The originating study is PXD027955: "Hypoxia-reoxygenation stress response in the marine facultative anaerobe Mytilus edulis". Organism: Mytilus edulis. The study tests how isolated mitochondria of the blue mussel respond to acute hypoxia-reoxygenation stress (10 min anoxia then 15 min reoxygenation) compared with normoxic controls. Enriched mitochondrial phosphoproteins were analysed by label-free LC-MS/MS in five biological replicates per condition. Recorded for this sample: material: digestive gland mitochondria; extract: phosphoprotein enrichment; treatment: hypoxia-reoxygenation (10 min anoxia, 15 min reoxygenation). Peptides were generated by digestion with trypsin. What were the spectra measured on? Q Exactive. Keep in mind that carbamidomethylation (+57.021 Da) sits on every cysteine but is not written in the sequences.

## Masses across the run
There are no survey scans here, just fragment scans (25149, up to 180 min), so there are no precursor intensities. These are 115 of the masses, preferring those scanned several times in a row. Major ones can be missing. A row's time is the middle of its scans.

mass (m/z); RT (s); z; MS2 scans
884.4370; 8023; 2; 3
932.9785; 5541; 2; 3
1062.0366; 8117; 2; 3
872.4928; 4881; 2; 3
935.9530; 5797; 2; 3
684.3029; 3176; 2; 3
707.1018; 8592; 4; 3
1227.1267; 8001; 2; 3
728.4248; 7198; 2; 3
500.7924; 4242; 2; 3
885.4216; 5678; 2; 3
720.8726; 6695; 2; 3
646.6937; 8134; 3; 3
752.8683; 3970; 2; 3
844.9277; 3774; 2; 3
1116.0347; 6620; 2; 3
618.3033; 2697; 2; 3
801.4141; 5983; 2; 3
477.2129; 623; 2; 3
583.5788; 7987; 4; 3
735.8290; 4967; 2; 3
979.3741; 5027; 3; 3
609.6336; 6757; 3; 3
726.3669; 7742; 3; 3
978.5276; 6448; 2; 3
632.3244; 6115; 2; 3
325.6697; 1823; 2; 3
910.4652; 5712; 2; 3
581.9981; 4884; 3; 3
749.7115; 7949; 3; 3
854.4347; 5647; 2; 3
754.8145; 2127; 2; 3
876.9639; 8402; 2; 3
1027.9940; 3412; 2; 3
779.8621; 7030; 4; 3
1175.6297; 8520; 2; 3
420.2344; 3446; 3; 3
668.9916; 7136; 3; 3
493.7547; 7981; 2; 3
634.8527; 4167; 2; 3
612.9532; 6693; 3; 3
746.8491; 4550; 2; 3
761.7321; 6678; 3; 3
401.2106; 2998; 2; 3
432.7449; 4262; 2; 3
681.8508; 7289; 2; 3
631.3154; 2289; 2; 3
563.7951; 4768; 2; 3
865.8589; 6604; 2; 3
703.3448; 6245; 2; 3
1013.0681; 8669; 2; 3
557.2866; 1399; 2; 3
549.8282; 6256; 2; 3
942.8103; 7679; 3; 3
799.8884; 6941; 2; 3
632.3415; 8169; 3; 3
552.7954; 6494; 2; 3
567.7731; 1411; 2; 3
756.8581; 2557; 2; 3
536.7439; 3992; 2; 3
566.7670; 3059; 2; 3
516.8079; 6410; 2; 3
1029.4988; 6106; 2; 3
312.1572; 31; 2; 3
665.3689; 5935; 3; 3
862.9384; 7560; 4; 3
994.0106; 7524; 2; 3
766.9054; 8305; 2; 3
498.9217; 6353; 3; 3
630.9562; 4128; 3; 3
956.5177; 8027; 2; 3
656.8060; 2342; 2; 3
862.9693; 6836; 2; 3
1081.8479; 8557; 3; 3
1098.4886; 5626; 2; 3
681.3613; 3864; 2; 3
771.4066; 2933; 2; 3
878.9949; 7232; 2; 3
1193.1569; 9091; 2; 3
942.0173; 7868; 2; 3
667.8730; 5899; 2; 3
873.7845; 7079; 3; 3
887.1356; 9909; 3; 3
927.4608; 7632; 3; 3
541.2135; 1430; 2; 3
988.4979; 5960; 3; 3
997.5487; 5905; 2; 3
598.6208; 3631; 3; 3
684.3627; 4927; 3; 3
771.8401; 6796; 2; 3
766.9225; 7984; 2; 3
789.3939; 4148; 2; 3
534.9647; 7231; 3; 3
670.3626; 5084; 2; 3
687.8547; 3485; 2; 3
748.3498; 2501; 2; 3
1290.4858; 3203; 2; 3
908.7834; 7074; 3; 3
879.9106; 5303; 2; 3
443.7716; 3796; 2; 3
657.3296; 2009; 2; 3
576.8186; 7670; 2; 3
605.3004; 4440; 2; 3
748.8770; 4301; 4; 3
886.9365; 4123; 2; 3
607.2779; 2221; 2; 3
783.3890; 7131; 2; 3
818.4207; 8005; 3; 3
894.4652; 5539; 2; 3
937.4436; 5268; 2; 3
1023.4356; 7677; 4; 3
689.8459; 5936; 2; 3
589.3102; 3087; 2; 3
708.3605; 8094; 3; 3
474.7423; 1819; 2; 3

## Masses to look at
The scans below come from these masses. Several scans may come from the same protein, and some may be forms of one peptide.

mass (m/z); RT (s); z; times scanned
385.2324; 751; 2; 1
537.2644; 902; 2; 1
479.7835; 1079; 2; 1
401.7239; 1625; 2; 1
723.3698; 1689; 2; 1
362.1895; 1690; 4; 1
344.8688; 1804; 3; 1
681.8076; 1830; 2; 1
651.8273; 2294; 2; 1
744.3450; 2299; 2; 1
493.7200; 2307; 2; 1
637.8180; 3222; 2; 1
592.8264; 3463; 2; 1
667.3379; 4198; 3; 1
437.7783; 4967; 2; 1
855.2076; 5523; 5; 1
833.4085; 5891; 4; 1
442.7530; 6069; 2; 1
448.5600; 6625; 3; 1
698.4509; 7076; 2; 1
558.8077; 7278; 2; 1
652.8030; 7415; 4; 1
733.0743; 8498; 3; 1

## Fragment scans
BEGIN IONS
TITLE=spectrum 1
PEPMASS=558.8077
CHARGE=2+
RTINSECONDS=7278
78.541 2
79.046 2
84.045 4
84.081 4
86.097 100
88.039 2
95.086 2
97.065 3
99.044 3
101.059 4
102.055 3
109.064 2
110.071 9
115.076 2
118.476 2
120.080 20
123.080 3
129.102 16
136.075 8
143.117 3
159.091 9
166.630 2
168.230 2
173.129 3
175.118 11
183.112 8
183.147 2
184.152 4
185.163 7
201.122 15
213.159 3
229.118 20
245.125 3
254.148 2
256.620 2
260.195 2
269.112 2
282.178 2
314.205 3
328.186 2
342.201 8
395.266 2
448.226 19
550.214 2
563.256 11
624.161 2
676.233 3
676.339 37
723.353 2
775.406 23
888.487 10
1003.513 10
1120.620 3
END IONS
Fragment annotation: 175.118 -> y1 +R, 448.226 -> y3 +WS, 563.256 -> y4 +D, 676.339 -> y5 +L, 775.406 -> y6 +V, 888.487 -> y7 +L, 1003.513 -> y8 +D, 229.118 -> b2 +LD, 342.201 -> b3 +L, 245.125 -> y2-NH3, 201.122 -> a2, 314.205 -> a3, 185.163 -> int LV-CO, 213.159 -> int LV, 328.186 -> int DLV, 86.097 -> L/I immonium, 88.039 -> D immonium, 159.091 -> W immonium
Peptide matches:
1. LDLVLDWSR | 99%
Protein: Uncharacterized protein (MEDL_54188, A0A8S3U866)

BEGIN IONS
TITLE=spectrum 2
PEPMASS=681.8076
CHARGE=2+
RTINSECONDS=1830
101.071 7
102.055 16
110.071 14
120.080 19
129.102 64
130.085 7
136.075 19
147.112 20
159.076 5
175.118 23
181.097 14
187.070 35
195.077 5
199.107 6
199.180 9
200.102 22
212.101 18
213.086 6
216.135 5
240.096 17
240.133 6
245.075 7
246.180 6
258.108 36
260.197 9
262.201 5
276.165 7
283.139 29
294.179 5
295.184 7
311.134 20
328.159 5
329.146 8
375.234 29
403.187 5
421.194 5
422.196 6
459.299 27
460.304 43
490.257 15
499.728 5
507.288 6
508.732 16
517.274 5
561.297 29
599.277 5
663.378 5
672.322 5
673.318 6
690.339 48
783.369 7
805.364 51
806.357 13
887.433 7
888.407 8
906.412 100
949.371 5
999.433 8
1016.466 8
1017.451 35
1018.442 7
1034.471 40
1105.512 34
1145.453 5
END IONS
Fragment annotation: 175.118 -> y1 +R, 276.165 -> y2 +T, 375.234 -> y3 +V, 490.257 -> y4 +D, 561.297 -> y5 +A, 690.339 -> y6 +E, 805.364 -> y7 +D, 403.187 -> y7^2, 906.412 -> y8 +T, 1034.471 -> y9 +Q, 1105.512 -> y10 +A, 187.070 -> b2 +EG, 258.108 -> b3 +A, 329.146 -> b4 +A, 672.322 -> y6-H2O, 673.318 -> y6-NH3, 888.407 -> y8-H2O, 1016.466 -> y9-H2O, 1017.451 -> y9-NH3, 508.732 -> y9-H2O^2, 240.096 -> b3-H2O, 311.134 -> b4-H2O, 102.055 -> a1, 159.076 -> a2, 200.102 -> int AQ, 245.075 -> int DE, 328.159 -> int GAAQ, 101.071 -> Q immonium
Peptide matches:
1. EGAAQTDEADVTR | 99%
Protein: Uncharacterized protein (MEDL_10855, A0A8S3QMZ4)

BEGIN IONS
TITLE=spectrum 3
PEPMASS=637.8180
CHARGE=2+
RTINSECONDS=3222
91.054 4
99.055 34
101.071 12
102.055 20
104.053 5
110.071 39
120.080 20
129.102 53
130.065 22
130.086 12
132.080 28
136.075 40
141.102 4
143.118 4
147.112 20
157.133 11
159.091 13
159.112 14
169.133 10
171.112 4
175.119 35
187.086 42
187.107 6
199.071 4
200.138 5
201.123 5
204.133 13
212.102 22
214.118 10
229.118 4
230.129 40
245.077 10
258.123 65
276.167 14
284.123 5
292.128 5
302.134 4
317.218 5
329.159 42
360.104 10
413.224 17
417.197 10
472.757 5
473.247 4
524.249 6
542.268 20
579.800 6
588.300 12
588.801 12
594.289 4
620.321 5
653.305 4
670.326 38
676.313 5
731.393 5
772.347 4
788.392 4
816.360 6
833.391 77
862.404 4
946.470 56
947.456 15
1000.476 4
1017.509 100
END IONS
Fragment annotation: 175.119 -> y1 +R, 276.167 -> y2 +T, 413.224 -> y3 +H, 542.268 -> y4 +E, 670.326 -> y5 +Q, 833.391 -> y6 +Y, 417.197 -> y6^2, 946.470 -> y7 +L, 1017.509 -> y8 +A, 258.123 -> b2 +AW, 329.159 -> b3 +A, 862.404 -> b7, 816.360 -> y6-NH3, 1000.476 -> y8-NH3, 230.129 -> a2, 292.128 -> int YQ, 101.071 -> Q immonium, 102.055 -> E immonium, 110.071 -> H immonium, 136.075 -> Y immonium, 159.091 -> W immonium
Peptide matches:
1. AWALYQEHTR | 99%
Protein: Uncharacterized protein (MEDL_54188, A0A8S3U866)

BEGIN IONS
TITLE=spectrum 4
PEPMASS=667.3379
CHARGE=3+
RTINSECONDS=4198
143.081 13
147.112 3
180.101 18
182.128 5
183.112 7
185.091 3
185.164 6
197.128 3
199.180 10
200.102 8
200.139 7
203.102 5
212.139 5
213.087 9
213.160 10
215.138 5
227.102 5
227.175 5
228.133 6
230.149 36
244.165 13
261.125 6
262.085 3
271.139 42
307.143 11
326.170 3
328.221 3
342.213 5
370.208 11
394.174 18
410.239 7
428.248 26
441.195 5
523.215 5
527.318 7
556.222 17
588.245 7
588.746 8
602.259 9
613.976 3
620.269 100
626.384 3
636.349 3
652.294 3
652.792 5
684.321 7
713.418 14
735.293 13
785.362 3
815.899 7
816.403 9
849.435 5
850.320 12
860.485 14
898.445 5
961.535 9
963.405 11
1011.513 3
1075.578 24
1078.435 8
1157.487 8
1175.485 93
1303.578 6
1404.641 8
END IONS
Fragment annotation: 147.112 -> y1 +K, 307.143 -> y2 +C, 394.174 -> y3 +S, 523.215 -> y4 +E, 620.269 -> y5 +P, 735.293 -> y6 +D, 850.320 -> y7 +D, 963.405 -> y8 +I, 1078.435 -> y9 +D, 1175.485 -> y10 +P, 588.245 -> y10^2, 1303.578 -> y11 +K, 652.294 -> y11^2, 815.899 -> y14^2 +LIT, 143.081 -> b2 +AA, 271.139 -> b3 +Q, 370.208 -> b4 +V, 602.259 -> y5-H2O, 342.213 -> a4, 185.091 -> int PD-CO, 185.164 -> int VL-CO, 197.128 -> int IT-H2O, 199.180 -> int LI-CO, 200.102 -> int AQ, 200.139 -> int QV-CO, 212.139 -> int TK-H2O, 213.087 -> int PD, 213.160 -> int VL, 215.138 -> int IT, 227.102 -> int PE, 227.175 -> int LI, 228.133 -> int QV, 230.149 -> int TK, 326.170 -> int PDI, 328.221 -> int LIT, 441.195 -> int PDID, 556.222 -> int PDIDD, 588.746 -> y10^2 isotope, 816.403 -> y14^2 isotope
Peptide matches:
1. AAQVLITKPDIDDPESCK | 99%
Protein: Delta-1-pyrroline-5-carboxylate synthase (MEDL_37784, A0A8S3T1Z1)

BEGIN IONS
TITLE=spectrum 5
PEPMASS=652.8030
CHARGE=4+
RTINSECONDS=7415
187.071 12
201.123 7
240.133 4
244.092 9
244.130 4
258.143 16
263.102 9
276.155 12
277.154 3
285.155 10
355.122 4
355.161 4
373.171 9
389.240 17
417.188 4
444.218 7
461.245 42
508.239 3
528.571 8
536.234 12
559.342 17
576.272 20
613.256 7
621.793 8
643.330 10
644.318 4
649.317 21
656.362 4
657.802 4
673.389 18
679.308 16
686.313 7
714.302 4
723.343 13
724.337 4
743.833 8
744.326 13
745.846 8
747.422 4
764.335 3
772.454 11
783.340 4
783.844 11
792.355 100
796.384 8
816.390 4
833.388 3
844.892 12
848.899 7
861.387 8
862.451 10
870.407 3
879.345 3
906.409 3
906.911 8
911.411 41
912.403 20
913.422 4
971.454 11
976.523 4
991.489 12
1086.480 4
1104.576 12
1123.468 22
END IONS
Fragment annotation: 461.245 -> y4, 576.272 -> y5 +D, 723.343 -> y6 +F, 870.407 -> y7 +F, 971.454 -> y8 +T, 1086.480 -> y9 +D, 621.793 -> y10^2 +R, 679.308 -> y11^2 +D, 743.833 -> y12^2 +E, 792.355 -> y13^2 +P, 528.571 -> y13^3, 848.899 -> y14^2 +I, 906.409 -> y15^2 +D, 244.130 -> b2 +DK, 373.171 -> b3 +E, 536.234 -> b4 +Y, 649.317 -> b5 +L, 796.384 -> b6 +F, 911.411 -> b7 +D, 444.218 -> y4-NH3, 783.844 -> y13-NH3^2, 355.161 -> b3-H2O, 508.239 -> a4, 240.133 -> int KE-H2O, 258.143 -> int KE, 263.102 -> int FD, 277.154 -> int YL, 613.256 -> int PEDRD, 714.302 -> int PEDRDT, 906.911 -> y15^2 isotope
Peptide matches:
1. DKEYLFDIPEDRDTFFDNATR picked at isotope +1 | 99%
Protein: Anoctamin (MEDL_52992, A0A8S3U3Q4)

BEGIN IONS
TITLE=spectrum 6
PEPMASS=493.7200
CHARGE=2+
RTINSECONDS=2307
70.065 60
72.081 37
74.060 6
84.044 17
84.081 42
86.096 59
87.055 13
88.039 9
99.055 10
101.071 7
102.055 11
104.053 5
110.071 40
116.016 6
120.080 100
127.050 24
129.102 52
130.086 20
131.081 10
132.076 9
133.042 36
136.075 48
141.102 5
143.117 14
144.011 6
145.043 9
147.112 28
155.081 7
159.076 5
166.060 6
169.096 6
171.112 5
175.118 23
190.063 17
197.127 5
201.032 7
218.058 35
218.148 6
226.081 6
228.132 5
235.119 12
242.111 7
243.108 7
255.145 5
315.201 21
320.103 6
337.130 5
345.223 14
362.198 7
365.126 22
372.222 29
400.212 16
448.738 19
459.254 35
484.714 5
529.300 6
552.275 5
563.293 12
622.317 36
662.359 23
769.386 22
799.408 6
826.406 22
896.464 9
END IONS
Fragment annotation: 147.112 -> y1 +K, 218.148 -> y2 +A, 315.201 -> y3 +P, 372.222 -> y4 +G, 459.254 -> y5 +S, 622.317 -> y6 +Y, 769.386 -> y7 +F, 826.406 -> y8 +G, 218.058 -> b2 +CG, 365.126 -> b3 +F, 129.102 -> y1-H2O, 130.086 -> y1-NH3, 133.042 -> a1, 190.063 -> a2, 337.130 -> a3, 484.714 -> prec-H2O^2, 141.102 -> int PA-CO, 155.081 -> int GP, 169.096 -> int PA, 242.111 -> int SGP, 70.065 -> P immonium, 84.081 -> K-NH3 immonium, 120.080 -> F immonium, 136.075 -> Y immonium
Peptide matches:
1. CGFYSGPAK | 90%
Protein: Fucolectin tachylectin-4 pentraxin-1 domain-containing protein (MEDL_11509, A0A8S3QUB9)

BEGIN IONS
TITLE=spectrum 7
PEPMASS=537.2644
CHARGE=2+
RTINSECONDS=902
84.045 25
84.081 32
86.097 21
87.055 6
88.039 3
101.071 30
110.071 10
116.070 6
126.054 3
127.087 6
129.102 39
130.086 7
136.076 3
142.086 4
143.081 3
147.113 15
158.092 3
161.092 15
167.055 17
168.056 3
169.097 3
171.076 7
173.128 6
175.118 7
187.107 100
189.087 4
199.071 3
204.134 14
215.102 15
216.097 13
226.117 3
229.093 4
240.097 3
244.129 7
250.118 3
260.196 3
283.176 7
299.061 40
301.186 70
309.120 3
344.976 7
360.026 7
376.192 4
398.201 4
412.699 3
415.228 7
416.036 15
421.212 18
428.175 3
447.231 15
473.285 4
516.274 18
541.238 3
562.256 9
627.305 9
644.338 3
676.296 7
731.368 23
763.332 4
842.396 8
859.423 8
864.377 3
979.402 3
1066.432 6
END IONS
Fragment annotation: 147.113 -> y1 +K, 204.134 -> y2 +G, 301.186 -> y3 +P, 415.228 -> y4 +N, 516.274 -> y5 +T, 644.338 -> y6 +Q, 731.368 -> y7 +S, 859.423 -> y8 +Q, 215.102 -> b2 +DV, 129.102 -> y1-H2O, 130.086 -> y1-NH3, 283.176 -> y3-H2O, 398.201 -> y4-NH3, 627.305 -> y6-NH3, 842.396 -> y8-NH3, 421.212 -> y8-H2O^2, 88.039 -> a1, 187.107 -> a2, 216.097 -> int QS, 84.045 -> Q-NH3 immonium, 84.081 -> K-NH3 immonium, 87.055 -> N immonium, 101.071 -> Q immonium
Peptide matches:
1. DVQSQTNPGK | 99%
Protein: Protein FAM210B, mitochondrial (MEDL_67521, A0A8S3VPY5)
Likely also present: TSIDKSDTSNDANSR/3 at m/z 537.58, with 175.118 -> y1, 189.087 -> b2, 376.192 -> y3, 447.231 -> y4, 562.256 -> y5, 676.296 -> y6, 763.332 -> y7, 864.377 -> y8, 979.402 -> y9, 1066.432 -> y10

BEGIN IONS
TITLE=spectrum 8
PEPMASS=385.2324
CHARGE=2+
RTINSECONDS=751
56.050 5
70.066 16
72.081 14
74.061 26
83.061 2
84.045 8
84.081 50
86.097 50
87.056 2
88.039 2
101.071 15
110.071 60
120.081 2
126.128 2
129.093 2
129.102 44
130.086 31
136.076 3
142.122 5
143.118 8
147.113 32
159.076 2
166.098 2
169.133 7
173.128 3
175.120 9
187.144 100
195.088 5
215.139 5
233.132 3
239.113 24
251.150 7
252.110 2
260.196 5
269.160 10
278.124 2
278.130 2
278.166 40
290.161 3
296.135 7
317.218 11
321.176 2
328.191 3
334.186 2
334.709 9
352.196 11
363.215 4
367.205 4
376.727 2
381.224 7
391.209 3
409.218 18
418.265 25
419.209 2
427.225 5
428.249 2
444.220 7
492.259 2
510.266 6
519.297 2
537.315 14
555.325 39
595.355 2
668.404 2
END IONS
Fragment annotation: 147.113 -> y1 +K, 260.196 -> y2 +L, 317.218 -> y3 +G, 418.265 -> y4 +T, 555.325 -> y5 +H, 278.166 -> y5^2, 668.404 -> y6 +L, 334.709 -> y6^2, 215.139 -> b2 +TL, 352.196 -> b3 +H, 510.266 -> b5 +TG, 129.102 -> y1-H2O, 130.086 -> y1-NH3, 537.315 -> y5-H2O, 269.160 -> y5-H2O^2, 334.186 -> b3-H2O, 492.259 -> b5-H2O, 74.061 -> a1, 187.144 -> a2, 159.076 -> int TG, 239.113 -> int HT, 251.150 -> int LH, 278.124 -> int HTG-H2O, 296.135 -> int HTG, 409.218 -> int LHTG, 84.081 -> K-NH3 immonium, 86.097 -> L/I immonium, 110.071 -> H immonium
Peptide matches:
1. TLHTGLK | 99%
Protein: Delta-1-pyrroline-5-carboxylate synthase (MEDL_37784, A0A8S3T1Z1)

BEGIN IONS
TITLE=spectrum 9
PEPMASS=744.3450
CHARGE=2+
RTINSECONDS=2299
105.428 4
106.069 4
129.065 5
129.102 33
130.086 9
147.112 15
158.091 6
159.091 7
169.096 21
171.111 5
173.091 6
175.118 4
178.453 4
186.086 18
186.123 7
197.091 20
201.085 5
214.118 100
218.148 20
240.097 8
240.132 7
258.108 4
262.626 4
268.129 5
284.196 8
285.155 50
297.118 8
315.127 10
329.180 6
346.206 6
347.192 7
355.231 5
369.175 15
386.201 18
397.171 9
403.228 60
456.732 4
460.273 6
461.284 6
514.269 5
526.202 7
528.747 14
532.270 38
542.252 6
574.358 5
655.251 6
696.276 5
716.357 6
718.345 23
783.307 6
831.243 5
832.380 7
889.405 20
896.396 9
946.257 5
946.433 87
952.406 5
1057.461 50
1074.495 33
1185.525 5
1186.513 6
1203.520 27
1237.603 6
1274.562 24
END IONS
Fragment annotation: 147.112 -> y1 +K, 218.148 -> y2 +A, 346.206 -> y3 +Q, 403.228 -> y4 +G, 532.270 -> y5 +E, 718.345 -> y6 +W, 832.380 -> y7 +N, 889.405 -> y8 +G, 946.433 -> y9 +G, 1074.495 -> y10 +Q, 1203.520 -> y11 +E, 1274.562 -> y12 +A, 214.118 -> b2 +VN, 285.155 -> b3 +A, 542.252 -> b5 +EQ, 129.102 -> y1-H2O, 130.086 -> y1-NH3, 329.180 -> y3-NH3, 386.201 -> y4-NH3, 514.269 -> y5-H2O, 1057.461 -> y10-NH3, 528.747 -> y10-H2O^2, 1185.525 -> y11-H2O, 1186.513 -> y11-NH3, 197.091 -> b2-NH3, 268.129 -> b3-NH3, 397.171 -> b4-NH3, 186.123 -> a2, 158.091 -> int NA-CO, 173.091 -> int AE-CO, 186.086 -> int NA, 201.085 -> int AE, 240.097 -> int EQ-H2O, 258.108 -> int EQ, 297.118 -> int NAE-H2O, 315.127 -> int NAE, 159.091 -> W immonium
Peptide matches:
1. VNAEQGGNWEGQAK | 99%
Protein: WBP2 (MEDL_48606, A0A8S3U5Z3)

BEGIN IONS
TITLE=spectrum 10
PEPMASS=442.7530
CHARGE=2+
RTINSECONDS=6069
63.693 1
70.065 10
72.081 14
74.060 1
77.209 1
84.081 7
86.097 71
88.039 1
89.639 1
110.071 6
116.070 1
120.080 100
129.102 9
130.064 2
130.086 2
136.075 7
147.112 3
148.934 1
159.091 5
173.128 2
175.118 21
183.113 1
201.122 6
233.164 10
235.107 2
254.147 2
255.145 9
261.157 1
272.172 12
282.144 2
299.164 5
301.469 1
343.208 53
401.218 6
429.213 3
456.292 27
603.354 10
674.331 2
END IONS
Fragment annotation: 175.118 -> y1 +R, 272.172 -> y2 +P, 343.208 -> y3 +A, 456.292 -> y4 +I, 282.144 -> b3 +[Gln->pyro-Glu]-QGL, 429.213 -> b4 +F, 255.145 -> y2-NH3, 254.147 -> a3, 401.218 -> a4, 70.065 -> P immonium, 86.097 -> L/I immonium, 120.080 -> F immonium
Peptide matches:
1. [Gln->pyro-Glu]-QGLFIAPR | 99%
Protein: Delta-1-pyrroline-5-carboxylate synthase (MEDL_37784, A0A8S3T1Z1)

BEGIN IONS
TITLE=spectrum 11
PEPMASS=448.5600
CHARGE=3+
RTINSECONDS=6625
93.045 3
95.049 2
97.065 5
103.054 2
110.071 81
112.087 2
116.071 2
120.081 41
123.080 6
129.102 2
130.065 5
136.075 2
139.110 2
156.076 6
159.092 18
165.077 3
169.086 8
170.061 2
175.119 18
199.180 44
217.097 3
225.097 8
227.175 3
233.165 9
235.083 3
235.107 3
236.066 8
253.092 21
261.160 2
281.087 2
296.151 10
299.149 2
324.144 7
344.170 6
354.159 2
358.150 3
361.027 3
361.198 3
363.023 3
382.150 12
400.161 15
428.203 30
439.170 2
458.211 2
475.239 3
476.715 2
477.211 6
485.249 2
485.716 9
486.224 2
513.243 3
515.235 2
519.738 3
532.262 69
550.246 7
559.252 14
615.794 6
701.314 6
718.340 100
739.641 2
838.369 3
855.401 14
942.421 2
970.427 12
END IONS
Fragment annotation: 175.119 -> y1 +R, 361.198 -> y2 +W, 475.239 -> y3 +N, 532.262 -> y4 +G, 718.340 -> y5 +W, 855.401 -> y6 +H, 428.203 -> y6^2, 970.427 -> y7 +D, 485.716 -> y7^2, 559.252 -> y8^2 +F, 615.794 -> y9^2 +L, 227.175 -> b2 +LL, 344.170 -> y2-NH3, 458.211 -> y3-NH3, 515.235 -> y4-NH3, 701.314 -> y5-NH3, 838.369 -> y6-NH3, 476.715 -> y7-H2O^2, 550.246 -> y8-H2O^2, 199.180 -> a2, 225.097 -> int DH-CO, 233.165 -> int LF-CO, 253.092 -> int DH, 261.160 -> int LF, 296.151 -> int HW-CO, 324.144 -> int HW, 358.150 -> int WGN, 400.161 -> int FDH, 439.170 -> int DHW, 513.243 -> int LFDH, 110.071 -> H immonium, 112.087 -> R-NH3 immonium, 120.081 -> F immonium, 159.092 -> W immonium
Peptide matches:
1. LLFDHWGNWR | 99%
Protein: Anoctamin (MEDL_52992, A0A8S3U3Q4)

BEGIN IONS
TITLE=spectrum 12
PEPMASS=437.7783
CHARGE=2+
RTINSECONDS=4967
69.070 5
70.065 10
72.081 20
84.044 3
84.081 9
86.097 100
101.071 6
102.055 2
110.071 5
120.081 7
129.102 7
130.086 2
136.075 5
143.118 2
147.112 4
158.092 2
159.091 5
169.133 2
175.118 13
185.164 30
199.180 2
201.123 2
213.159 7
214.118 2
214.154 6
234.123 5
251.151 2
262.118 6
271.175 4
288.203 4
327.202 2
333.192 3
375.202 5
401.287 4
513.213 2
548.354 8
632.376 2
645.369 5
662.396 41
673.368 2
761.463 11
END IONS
Fragment annotation: 175.118 -> y1 +R, 288.203 -> y2 +L, 401.287 -> y3 +I, 548.354 -> y4 +F, 662.396 -> y5 +N, 761.463 -> y6 +V, 213.159 -> b2 +IV, 327.202 -> b3 +N, 158.092 -> y1-NH3, 271.175 -> y2-NH3, 645.369 -> y5-NH3, 185.164 -> a2, 214.118 -> int VN, 234.123 -> int NF-CO, 262.118 -> int NF, 375.202 -> int NFI, 72.081 -> V immonium, 86.097 -> L/I immonium, 120.081 -> F immonium
Peptide matches:
1. IVNFILR | 99%
Protein: Anoctamin (MEDL_52992, A0A8S3U3Q4)

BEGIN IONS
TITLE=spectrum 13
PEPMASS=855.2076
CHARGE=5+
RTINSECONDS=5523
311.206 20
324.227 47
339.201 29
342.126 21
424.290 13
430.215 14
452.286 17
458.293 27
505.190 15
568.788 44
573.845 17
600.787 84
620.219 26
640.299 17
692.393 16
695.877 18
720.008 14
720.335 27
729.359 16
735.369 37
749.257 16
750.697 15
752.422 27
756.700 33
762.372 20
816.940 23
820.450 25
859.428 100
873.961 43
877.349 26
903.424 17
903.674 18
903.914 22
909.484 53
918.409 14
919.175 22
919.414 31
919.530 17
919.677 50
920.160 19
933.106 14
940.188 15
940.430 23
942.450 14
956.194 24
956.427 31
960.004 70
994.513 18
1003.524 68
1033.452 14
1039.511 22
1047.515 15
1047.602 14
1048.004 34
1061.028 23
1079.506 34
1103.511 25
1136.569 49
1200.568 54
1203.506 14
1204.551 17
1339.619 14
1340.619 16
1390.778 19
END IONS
Fragment annotation: 762.372 -> y6, 859.428 -> y7 +P, 430.215 -> y7^2, 1103.511 -> y9 +PM[Oxidation], 1200.568 -> y10 +P, 600.787 -> y10^2, 729.359 -> y12^2 +EK, 1079.506 -> y18^2, 720.008 -> y18^3, 933.106 -> y24^3, 339.201 -> b4, 452.286 -> b5 +I, 1039.511 -> y9-CH4SO, 1136.569 -> y10-CH4SO, 568.788 -> y10-CH4SO^2, 1047.515 -> y18-CH4SO^2, 311.206 -> a4, 424.290 -> a5, 324.227 -> int PII, 342.126 -> int PDE, 505.190 -> int PDEY, 620.219 -> int PDEYD, 640.299 -> int PNDANK, 749.257 -> int PDEYDE, 720.335 -> y18^3 isotope
Peptide matches:
1. GAPIIFPDEYDEKPNDANKPLIM[Oxidation]DDEKPPM[Oxidation]PPPEYTR | 90%
Protein: Dystroglycan 1 (MEDL_35925, A0A8S3T149)

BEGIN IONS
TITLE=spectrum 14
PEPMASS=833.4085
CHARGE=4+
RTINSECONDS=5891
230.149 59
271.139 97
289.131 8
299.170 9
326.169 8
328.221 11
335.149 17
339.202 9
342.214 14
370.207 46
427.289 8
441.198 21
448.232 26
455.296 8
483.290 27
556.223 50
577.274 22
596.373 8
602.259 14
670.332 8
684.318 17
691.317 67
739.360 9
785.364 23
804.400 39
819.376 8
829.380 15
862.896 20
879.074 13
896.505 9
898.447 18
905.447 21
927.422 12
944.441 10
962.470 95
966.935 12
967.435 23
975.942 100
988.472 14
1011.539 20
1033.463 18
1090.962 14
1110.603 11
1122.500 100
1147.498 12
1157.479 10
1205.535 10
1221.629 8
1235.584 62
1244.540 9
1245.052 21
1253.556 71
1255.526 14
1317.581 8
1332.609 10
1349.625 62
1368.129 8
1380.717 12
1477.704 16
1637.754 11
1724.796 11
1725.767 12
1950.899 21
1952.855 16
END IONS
Against scan 4, this peptide measures about 1330.61 Da heavier. Shared peaks include scan 4's b3 and b4. Moved by the same mass, divided by the ion's charge: that scan's y1 to 1477.704 (y12 here), y2 to 1637.754 (y13 here), y3 to 1724.796 (y14 here), y5 to 1950.899 (y16 here), y10^2 to 1253.556 (y21^2 here).
Fragment annotation: 335.149 -> y2 +CR, 448.232 -> y3 +L, 577.274 -> y4 +E, 691.317 -> y5 +N, 804.400 -> y6 +L, 905.447 -> y7 +T, 962.470 -> y8 +G, 1122.500 -> y9 +C, 1235.584 -> y10 +L, 1349.625 -> y11 +N, 1477.704 -> y12 +K, 739.360 -> y12^2, 1637.754 -> y13 +C, 819.376 -> y13^2, 1724.796 -> y14 +S, 862.896 -> y14^2, 927.422 -> y15^2 +E, 1950.899 -> y16 +P, 975.942 -> y16^2, 1033.463 -> y17^2 +D, 1090.962 -> y18^2 +D, 1147.498 -> y19^2 +I, 1253.556 -> y21^2 +PD, 1317.581 -> y22^2 +K, 1368.129 -> y23^2 +T, 271.139 -> b3 +AAQ, 370.207 -> b4 +V, 483.290 -> b5 +L, 596.373 -> b6 +I, 1380.717 -> b13, 1332.609 -> y11-NH3, 966.935 -> y16-H2O^2, 967.435 -> y16-NH3^2, 1244.540 -> y21-H2O^2, 1245.052 -> y21-NH3^2, 342.214 -> a4, 455.296 -> a5, 230.149 -> int TK, 289.131 -> int CK, 299.170 -> int AQV, 326.169 -> int PDI, 328.221 -> int LIT, 427.289 -> int VLIT, 441.198 -> int PDID, 556.223 -> int PDIDD, 602.259 -> int PESCK
Peptide matches:
1. AAQVLITKPDIDDPESCKNLCGTLNELCR | 99%
Protein: Delta-1-pyrroline-5-carboxylate synthase (MEDL_37784, A0A8S3T1Z1)

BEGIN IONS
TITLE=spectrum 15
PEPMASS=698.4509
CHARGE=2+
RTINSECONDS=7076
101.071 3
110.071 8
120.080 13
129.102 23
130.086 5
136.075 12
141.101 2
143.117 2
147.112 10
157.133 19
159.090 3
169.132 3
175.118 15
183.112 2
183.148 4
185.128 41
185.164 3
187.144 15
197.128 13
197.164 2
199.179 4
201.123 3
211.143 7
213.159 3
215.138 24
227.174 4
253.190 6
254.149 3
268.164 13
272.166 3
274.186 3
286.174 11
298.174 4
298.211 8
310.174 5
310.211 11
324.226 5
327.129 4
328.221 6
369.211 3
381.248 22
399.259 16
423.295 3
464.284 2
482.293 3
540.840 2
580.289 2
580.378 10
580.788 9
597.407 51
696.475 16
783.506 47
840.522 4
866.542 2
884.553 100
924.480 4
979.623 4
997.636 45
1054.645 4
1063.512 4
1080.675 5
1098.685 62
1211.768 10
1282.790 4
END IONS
Fragment annotation: 175.118 -> y1 +R, 274.186 -> y2 +V, 597.407 -> y5 +PLI, 696.475 -> y6 +V, 783.506 -> y7 +S, 884.553 -> y8 +T, 997.636 -> y9 +L, 1098.685 -> y10 +T, 1211.768 -> y11 +I, 185.128 -> b2 +IA, 298.211 -> b3 +I, 399.259 -> b4 +T, 580.378 -> y5-NH3, 866.542 -> y8-H2O, 979.623 -> y9-H2O, 1080.675 -> y10-H2O, 540.840 -> y10-H2O^2, 381.248 -> b4-H2O, 157.133 -> a2, 169.132 -> int VP-CO, 183.148 -> int PL-CO, 185.164 -> int IV-CO, 187.144 -> int IT-CO, 197.128 -> int VP, 199.179 -> int LI-CO, 211.143 -> int PL, 213.159 -> int IV, 215.138 -> int IT, 227.174 -> int LI, 268.164 -> int AIT-H2O, 286.174 -> int AIT, 310.211 -> int VPL, 324.226 -> int PLI, 328.221 -> int ITL, 423.295 -> int VPLI
Peptide matches:
1. IAITLTSVPLIVR | 99%
Protein: Protein FAM210B, mitochondrial (MEDL_67521, A0A8S3VPY5)

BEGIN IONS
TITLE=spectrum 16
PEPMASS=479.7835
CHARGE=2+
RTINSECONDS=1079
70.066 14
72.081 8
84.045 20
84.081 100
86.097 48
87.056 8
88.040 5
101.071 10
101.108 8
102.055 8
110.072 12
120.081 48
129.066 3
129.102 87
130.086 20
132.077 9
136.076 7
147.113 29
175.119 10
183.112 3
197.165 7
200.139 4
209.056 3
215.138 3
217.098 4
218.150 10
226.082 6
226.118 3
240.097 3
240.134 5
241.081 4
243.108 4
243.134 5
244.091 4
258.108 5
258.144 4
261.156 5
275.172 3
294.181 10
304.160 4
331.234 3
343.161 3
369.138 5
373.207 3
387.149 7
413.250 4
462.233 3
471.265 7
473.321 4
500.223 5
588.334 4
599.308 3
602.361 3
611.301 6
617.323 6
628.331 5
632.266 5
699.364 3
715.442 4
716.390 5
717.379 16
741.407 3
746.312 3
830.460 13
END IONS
Fragment annotation: 147.113 -> y1 +K, 218.150 -> y2 +A, 331.234 -> y3 +I, 588.334 -> y5 +EQ, 717.379 -> y6 +E, 830.460 -> y7 +L, 628.331 -> b5, 741.407 -> b6 +I, 129.102 -> y1-H2O, 130.086 -> y1-NH3, 200.139 -> y2-H2O, 699.364 -> y6-H2O, 611.301 -> b5-NH3, 101.108 -> a1, 471.265 -> prec-NH3^2, 369.138 -> int EEQ-H2O, 387.149 -> int EEQ, 84.045 -> E-H2O immonium, 84.081 -> K-NH3 immonium, 86.097 -> L/I immonium, 101.071 -> Q immonium, 102.055 -> E immonium
Peptide matches:
1. KLEEQIAK | 99%
Protein: SOD1 (MEDL_66160, A0A8S3VAE7)

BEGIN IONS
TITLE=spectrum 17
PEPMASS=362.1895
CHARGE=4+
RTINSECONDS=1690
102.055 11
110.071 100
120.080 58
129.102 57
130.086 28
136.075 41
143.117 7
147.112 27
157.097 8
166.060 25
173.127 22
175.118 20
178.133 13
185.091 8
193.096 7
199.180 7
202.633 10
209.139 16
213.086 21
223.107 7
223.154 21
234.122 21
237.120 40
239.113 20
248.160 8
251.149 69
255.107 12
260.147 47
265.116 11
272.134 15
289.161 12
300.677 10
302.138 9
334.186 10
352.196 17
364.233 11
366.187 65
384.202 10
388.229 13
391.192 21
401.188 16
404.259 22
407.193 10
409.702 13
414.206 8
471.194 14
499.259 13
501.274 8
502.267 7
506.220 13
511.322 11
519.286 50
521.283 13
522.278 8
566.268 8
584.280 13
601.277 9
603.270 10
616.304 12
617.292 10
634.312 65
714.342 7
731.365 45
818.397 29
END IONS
Fragment annotation: 147.112 -> y1 +K, 248.160 -> y2 +T, 404.259 -> y3 +R, 202.633 -> y3^2, 519.286 -> y4 +D, 260.147 -> y4^2, 634.312 -> y5 +D, 731.365 -> y6 +P, 366.187 -> y6^2, 818.397 -> y7 +S, 409.702 -> y7^2, 407.193 -> y10^3 +HTY, 364.233 -> b3 +LLH, 129.102 -> y1-H2O, 130.086 -> y1-NH3, 501.274 -> y4-H2O, 616.304 -> y5-H2O, 617.292 -> y5-NH3, 714.342 -> y6-NH3, 401.188 -> y7-NH3^2, 601.277 -> y10-H2O^2, 199.180 -> a2, 157.097 -> int SP-CO, 185.091 -> int SP, 213.086 -> int PD, 223.154 -> int LH-CO, 239.113 -> int HT, 251.149 -> int LH, 265.116 -> int TY, 272.134 -> int DR, 334.186 -> int LHT-H2O, 352.196 -> int LHT, 110.071 -> H immonium, 136.075 -> Y immonium
Peptide matches:
1. LLHTYSPDDRTK | 99%
Protein: Delta-1-pyrroline-5-carboxylate synthase (MEDL_37784, A0A8S3T1Z1)

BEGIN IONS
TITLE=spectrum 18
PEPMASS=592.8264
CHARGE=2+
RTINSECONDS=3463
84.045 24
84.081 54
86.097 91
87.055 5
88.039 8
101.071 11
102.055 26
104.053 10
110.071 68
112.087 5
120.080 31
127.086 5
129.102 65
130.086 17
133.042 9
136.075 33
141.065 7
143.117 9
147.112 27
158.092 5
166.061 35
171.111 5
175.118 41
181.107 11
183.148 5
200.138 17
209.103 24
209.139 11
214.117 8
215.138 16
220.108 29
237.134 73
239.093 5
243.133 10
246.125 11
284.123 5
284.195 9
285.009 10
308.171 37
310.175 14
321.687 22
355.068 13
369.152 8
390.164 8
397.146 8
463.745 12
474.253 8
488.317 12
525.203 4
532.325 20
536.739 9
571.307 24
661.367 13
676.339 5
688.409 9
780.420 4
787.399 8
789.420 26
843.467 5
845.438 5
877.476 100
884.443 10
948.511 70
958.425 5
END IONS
Fragment annotation: 175.118 -> y1 +R, 488.317 -> y4 +VLT, 780.420 -> y6 +YE, 877.476 -> y7 +P, 948.511 -> y8 +A, 237.134 -> b2 +VH, 308.171 -> b3 +A, 158.092 -> y1-NH3, 209.139 -> a2, 181.107 -> int HA-CO, 209.103 -> int HA, 215.138 -> int LT, 390.164 -> int PYE, 84.045 -> E-H2O immonium, 86.097 -> L/I immonium, 102.055 -> E immonium, 110.071 -> H immonium, 112.087 -> R-NH3 immonium, 136.075 -> Y immonium
Peptide matches:
1. VHAPYEVLTR | 99%
Protein: Anoctamin (MEDL_52992, A0A8S3U3Q4)

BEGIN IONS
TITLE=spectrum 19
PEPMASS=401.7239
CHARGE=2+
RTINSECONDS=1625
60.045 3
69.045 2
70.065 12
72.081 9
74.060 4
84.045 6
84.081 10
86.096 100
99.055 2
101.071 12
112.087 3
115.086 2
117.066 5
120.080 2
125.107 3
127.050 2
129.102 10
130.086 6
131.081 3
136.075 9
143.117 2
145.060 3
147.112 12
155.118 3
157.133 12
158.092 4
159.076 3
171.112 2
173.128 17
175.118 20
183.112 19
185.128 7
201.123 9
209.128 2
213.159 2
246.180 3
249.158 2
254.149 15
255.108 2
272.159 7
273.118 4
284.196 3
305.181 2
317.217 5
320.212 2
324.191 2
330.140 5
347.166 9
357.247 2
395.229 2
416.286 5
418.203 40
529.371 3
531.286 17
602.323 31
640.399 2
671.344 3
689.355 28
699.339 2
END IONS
Fragment annotation: 175.118 -> y1 +R, 347.166 -> y3 +GD, 418.203 -> y4 +A, 531.286 -> y5 +I, 602.323 -> y6 +A, 689.355 -> y7 +S, 201.123 -> b2 +LS, 272.159 -> b3 +A, 158.092 -> y1-NH3, 273.118 -> y2-NH3, 330.140 -> y3-NH3, 671.344 -> y7-H2O, 183.112 -> b2-H2O, 254.149 -> b3-H2O, 173.128 -> a2, 131.081 -> int SA-CO, 157.133 -> int AI-CO, 159.076 -> int SA, 185.128 -> int AI, 60.045 -> S immonium, 86.096 -> L/I immonium, 112.087 -> R-NH3 immonium
Peptide matches:
1. LSAIAGDR | 99%
Protein: Mitochondria-eating protein C-terminal domain-containing protein (MEDL_22146, A0A8S3RSP8)

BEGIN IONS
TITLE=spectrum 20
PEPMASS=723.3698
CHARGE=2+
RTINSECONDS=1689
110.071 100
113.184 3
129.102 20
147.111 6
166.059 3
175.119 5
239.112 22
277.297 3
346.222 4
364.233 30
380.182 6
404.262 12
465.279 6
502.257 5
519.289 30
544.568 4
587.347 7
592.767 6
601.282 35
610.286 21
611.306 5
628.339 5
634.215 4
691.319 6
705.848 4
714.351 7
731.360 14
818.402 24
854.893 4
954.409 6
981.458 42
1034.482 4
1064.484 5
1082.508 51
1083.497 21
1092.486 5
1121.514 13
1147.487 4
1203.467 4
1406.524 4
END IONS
The same neutral mass as scan 17, at another charge and at about the same time. Recurring here: scan 17's b3, y1, y3, y4, y6 and y7.
Fragment annotation: 147.111 -> y1 +K, 404.262 -> y3 +RT, 519.289 -> y4 +D, 731.360 -> y6 +PD, 818.402 -> y7 +S, 981.458 -> y8 +Y, 1082.508 -> y9 +T, 610.286 -> y10^2 +H, 364.233 -> b3 +LLH, 465.279 -> b4 +T, 628.339 -> b5 +Y, 129.102 -> y1-H2O, 502.257 -> y4-NH3, 714.351 -> y6-NH3, 1064.484 -> y9-H2O, 601.282 -> y10-H2O^2, 346.222 -> b3-H2O, 239.112 -> int HT, 110.071 -> H immonium
Peptide matches:
1. LLHTYSPDDRTK | 99%
Protein: Delta-1-pyrroline-5-carboxylate synthase (MEDL_37784, A0A8S3T1Z1)

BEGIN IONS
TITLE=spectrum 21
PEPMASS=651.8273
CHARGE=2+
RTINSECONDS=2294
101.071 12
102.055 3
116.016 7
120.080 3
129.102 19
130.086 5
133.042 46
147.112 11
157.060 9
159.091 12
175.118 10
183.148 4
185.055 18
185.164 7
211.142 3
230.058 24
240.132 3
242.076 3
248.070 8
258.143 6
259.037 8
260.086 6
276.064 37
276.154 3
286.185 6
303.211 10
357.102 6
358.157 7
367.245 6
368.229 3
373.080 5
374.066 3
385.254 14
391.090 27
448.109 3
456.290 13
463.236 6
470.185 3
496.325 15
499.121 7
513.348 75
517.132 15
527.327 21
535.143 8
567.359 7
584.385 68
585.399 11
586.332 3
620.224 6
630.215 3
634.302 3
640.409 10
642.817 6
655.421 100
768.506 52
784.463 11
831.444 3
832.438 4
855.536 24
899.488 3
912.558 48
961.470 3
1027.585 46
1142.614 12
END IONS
Fragment annotation: 147.112 -> y1 +K, 303.211 -> y2 +R, 513.348 -> y4 +PI, 584.385 -> y5 +A, 655.421 -> y6 +A, 768.506 -> y7 +L, 855.536 -> y8 +S, 912.558 -> y9 +G, 1027.585 -> y10 +D, 1142.614 -> y11 +D, 276.064 -> b2 +CD, 391.090 -> b3 +D, 448.109 -> b4 +G, 535.143 -> b5 +S, 129.102 -> y1-H2O, 130.086 -> y1-NH3, 286.185 -> y2-NH3, 496.325 -> y4-NH3, 567.359 -> y5-NH3, 373.080 -> b3-H2O, 517.132 -> b5-H2O, 630.215 -> b6-H2O, 133.042 -> a1, 248.070 -> a2, 642.817 -> prec-H2O^2, 183.148 -> int PI-CO, 211.142 -> int PI, 240.132 -> int AAP, 242.076 -> int DGS-H2O, 258.143 -> int GSL, 260.086 -> int DGS, 367.245 -> int PIR
Peptide matches:
1. CDDGSLAAPIRK | 99%
Protein: Dystroglycan 1 (MEDL_35925, A0A8S3T149)

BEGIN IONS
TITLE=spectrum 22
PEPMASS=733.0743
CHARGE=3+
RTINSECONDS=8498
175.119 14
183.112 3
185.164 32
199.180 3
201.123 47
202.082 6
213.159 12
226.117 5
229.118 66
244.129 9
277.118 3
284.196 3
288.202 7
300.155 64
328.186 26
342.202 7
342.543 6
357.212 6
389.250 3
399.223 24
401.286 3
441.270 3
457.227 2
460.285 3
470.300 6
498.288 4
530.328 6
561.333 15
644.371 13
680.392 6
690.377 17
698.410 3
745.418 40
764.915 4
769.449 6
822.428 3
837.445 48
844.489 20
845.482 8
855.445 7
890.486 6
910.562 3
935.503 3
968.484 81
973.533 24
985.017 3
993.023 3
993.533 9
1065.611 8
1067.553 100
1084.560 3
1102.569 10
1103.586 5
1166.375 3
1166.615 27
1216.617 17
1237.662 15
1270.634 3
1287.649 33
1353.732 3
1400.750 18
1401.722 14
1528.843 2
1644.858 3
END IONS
Fragment annotation: 175.119 -> y1 +R, 288.202 -> y2 +L, 401.286 -> y3 +L, 530.328 -> y4 +E, 644.371 -> y5 +N, 745.418 -> y6 +T, 844.489 -> y7 +V, 973.533 -> y8 +E, 1102.569 -> y9 +E, 1216.617 -> y10 +N, 1287.649 -> y11 +A, 1400.750 -> y12 +I, 1528.843 -> y13 +K, 764.915 -> y13^2, 822.428 -> y14^2 +D, 935.503 -> y16^2 +LL, 993.023 -> y17^2 +D, 213.159 -> b2 +LV, 328.186 -> b3 +D, 441.270 -> b4 +L, 910.562 -> b8, 1353.732 -> b12, 1084.560 -> y9-H2O, 1270.634 -> y11-NH3, 185.164 -> a2, 342.202 -> int DLL, 357.212 -> int LDK, 457.227 -> int DLLD
Peptide matches:
1. LVDLLDKIANEEVTNELLR | 99%
Protein: TOM1-like protein 2,Target of Myb protein 1,TOM1-like protein 1 (MEDL_52278, A0A8S3UB76)

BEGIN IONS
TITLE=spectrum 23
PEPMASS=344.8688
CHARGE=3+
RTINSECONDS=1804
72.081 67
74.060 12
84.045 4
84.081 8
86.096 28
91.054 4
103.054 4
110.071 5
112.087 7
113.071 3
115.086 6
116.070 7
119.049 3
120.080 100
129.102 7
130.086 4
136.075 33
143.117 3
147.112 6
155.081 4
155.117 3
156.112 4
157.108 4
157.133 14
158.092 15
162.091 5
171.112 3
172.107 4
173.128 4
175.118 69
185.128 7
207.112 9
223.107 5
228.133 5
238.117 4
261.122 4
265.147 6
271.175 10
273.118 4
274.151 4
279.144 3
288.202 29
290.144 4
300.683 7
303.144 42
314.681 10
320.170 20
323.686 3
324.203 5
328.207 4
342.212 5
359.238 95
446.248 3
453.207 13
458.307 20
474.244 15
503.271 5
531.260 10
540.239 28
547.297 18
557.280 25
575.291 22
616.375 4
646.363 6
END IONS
Fragment annotation: 175.118 -> y1 +R, 288.202 -> y2 +L, 359.238 -> y3 +A, 458.307 -> y4 +V, 616.375 -> y6 +GT, 320.170 -> b2 +YR, 474.244 -> b4 +PG, 575.291 -> b5 +T, 157.108 -> y1-H2O, 158.092 -> y1-NH3, 271.175 -> y2-NH3, 342.212 -> y3-NH3, 303.144 -> b2-NH3, 557.280 -> b5-H2O, 279.144 -> b5-H2O^2, 446.248 -> a4, 547.297 -> a5, 143.117 -> int VA-CO, 155.081 -> int PG, 157.133 -> int AL-CO, 171.112 -> int VA, 185.128 -> int AL, 72.081 -> V immonium, 74.060 -> T immonium, 86.096 -> L/I immonium, 112.087 -> R-NH3 immonium, 136.075 -> Y immonium
Peptide matches:
1. YRPGTVALR | 99%
Protein: Histone H3 (h3, Q7K8B9)

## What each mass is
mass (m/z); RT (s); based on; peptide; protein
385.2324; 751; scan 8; TLHTGLK; Delta-1-pyrroline-5-carboxylate synthase (A0A8S3T1Z1)
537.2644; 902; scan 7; DVQSQTNPGK; Protein FAM210B, mitochondrial (A0A8S3VPY5)
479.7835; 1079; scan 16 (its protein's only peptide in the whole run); KLEEQIAK; SOD1 (A0A8S3VAE7) (rests on one peptide)
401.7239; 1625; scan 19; LSAIAGDR; Mitochondria-eating protein C-terminal domain-containing protein (A0A8S3RSP8)
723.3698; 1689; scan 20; LLHTYSPDDRTK; Delta-1-pyrroline-5-carboxylate synthase (A0A8S3T1Z1)
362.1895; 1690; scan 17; LLHTYSPDDRTK; Delta-1-pyrroline-5-carboxylate synthase (A0A8S3T1Z1)
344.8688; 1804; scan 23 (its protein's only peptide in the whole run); YRPGTVALR; Histone H3 (Q7K8B9) (rests on one peptide)
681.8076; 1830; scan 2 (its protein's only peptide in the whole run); EGAAQTDEADVTR; Uncharacterized protein (A0A8S3QMZ4) (rests on one peptide)
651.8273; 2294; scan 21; CDDGSLAAPIRK; Dystroglycan 1 (A0A8S3T149)
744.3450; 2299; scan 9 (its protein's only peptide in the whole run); VNAEQGGNWEGQAK; WBP2 (A0A8S3U5Z3) (rests on one peptide)
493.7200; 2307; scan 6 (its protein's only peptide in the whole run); CGFYSGPAK; Fucolectin tachylectin-4 pentraxin-1 domain-containing protein (A0A8S3QUB9) (rests on one peptide)
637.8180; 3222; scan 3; AWALYQEHTR; Uncharacterized protein (A0A8S3U866)
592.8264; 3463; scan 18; VHAPYEVLTR; Anoctamin (A0A8S3U3Q4)
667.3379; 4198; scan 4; AAQVLITKPDIDDPESCK; Delta-1-pyrroline-5-carboxylate synthase (A0A8S3T1Z1)
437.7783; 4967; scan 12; IVNFILR; Anoctamin (A0A8S3U3Q4)
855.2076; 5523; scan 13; GAPIIFPDEYDEKPNDANKPLIM[Oxidation]DDEKPPM[Oxidation]PPPEYTR; Dystroglycan 1 (A0A8S3T149)
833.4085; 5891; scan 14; AAQVLITKPDIDDPESCKNLCGTLNELCR; Delta-1-pyrroline-5-carboxylate synthase (A0A8S3T1Z1)
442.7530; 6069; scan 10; [Gln->pyro-Glu]-QGLFIAPR; Delta-1-pyrroline-5-carboxylate synthase (A0A8S3T1Z1)
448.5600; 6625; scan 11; LLFDHWGNWR; Anoctamin (A0A8S3U3Q4)
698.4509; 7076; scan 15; IAITLTSVPLIVR; Protein FAM210B, mitochondrial (A0A8S3VPY5)
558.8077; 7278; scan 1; LDLVLDWSR; Uncharacterized protein (A0A8S3U866)
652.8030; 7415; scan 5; DKEYLFDIPEDRDTFFDNATR picked at isotope +1; Anoctamin (A0A8S3U3Q4)
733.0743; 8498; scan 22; LVDLLDKIANEEVTNELLR; TOM1-like protein 2,Target of Myb protein 1,TOM1-like protein 1 (A0A8S3UB76)

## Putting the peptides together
- Scans 1 and 3: 2 peptides of Uncharacterized protein (MEDL_54188, A0A8S3U866). These scans cover residues 35-44 and 54-62 of its 265 residues.
- Scans 4, 8, 10, 14, 17 and 20: 5 peptides of Delta-1-pyrroline-5-carboxylate synthase (MEDL_37784, A0A8S3T1Z1). These scans cover residues 174-181, 206-234, 303-314 and 454-460 of its 705 residues.
- Scans 5, 11, 12 and 18: 4 peptides of Anoctamin (MEDL_52992, A0A8S3U3Q4). These scans cover residues 143-152, 211-231, 234-240 and 287-296 of its 959 residues.
- Scans 7 and 15: 2 peptides of Protein FAM210B, mitochondrial (MEDL_67521, A0A8S3VPY5). These scans cover residues 464-473 and 556-568 of its 583 residues.
- Scans 13 and 21: 2 peptides of Dystroglycan 1 (MEDL_35925, A0A8S3T149). These scans cover residues 449-460 and 771-807 of its 869 residues.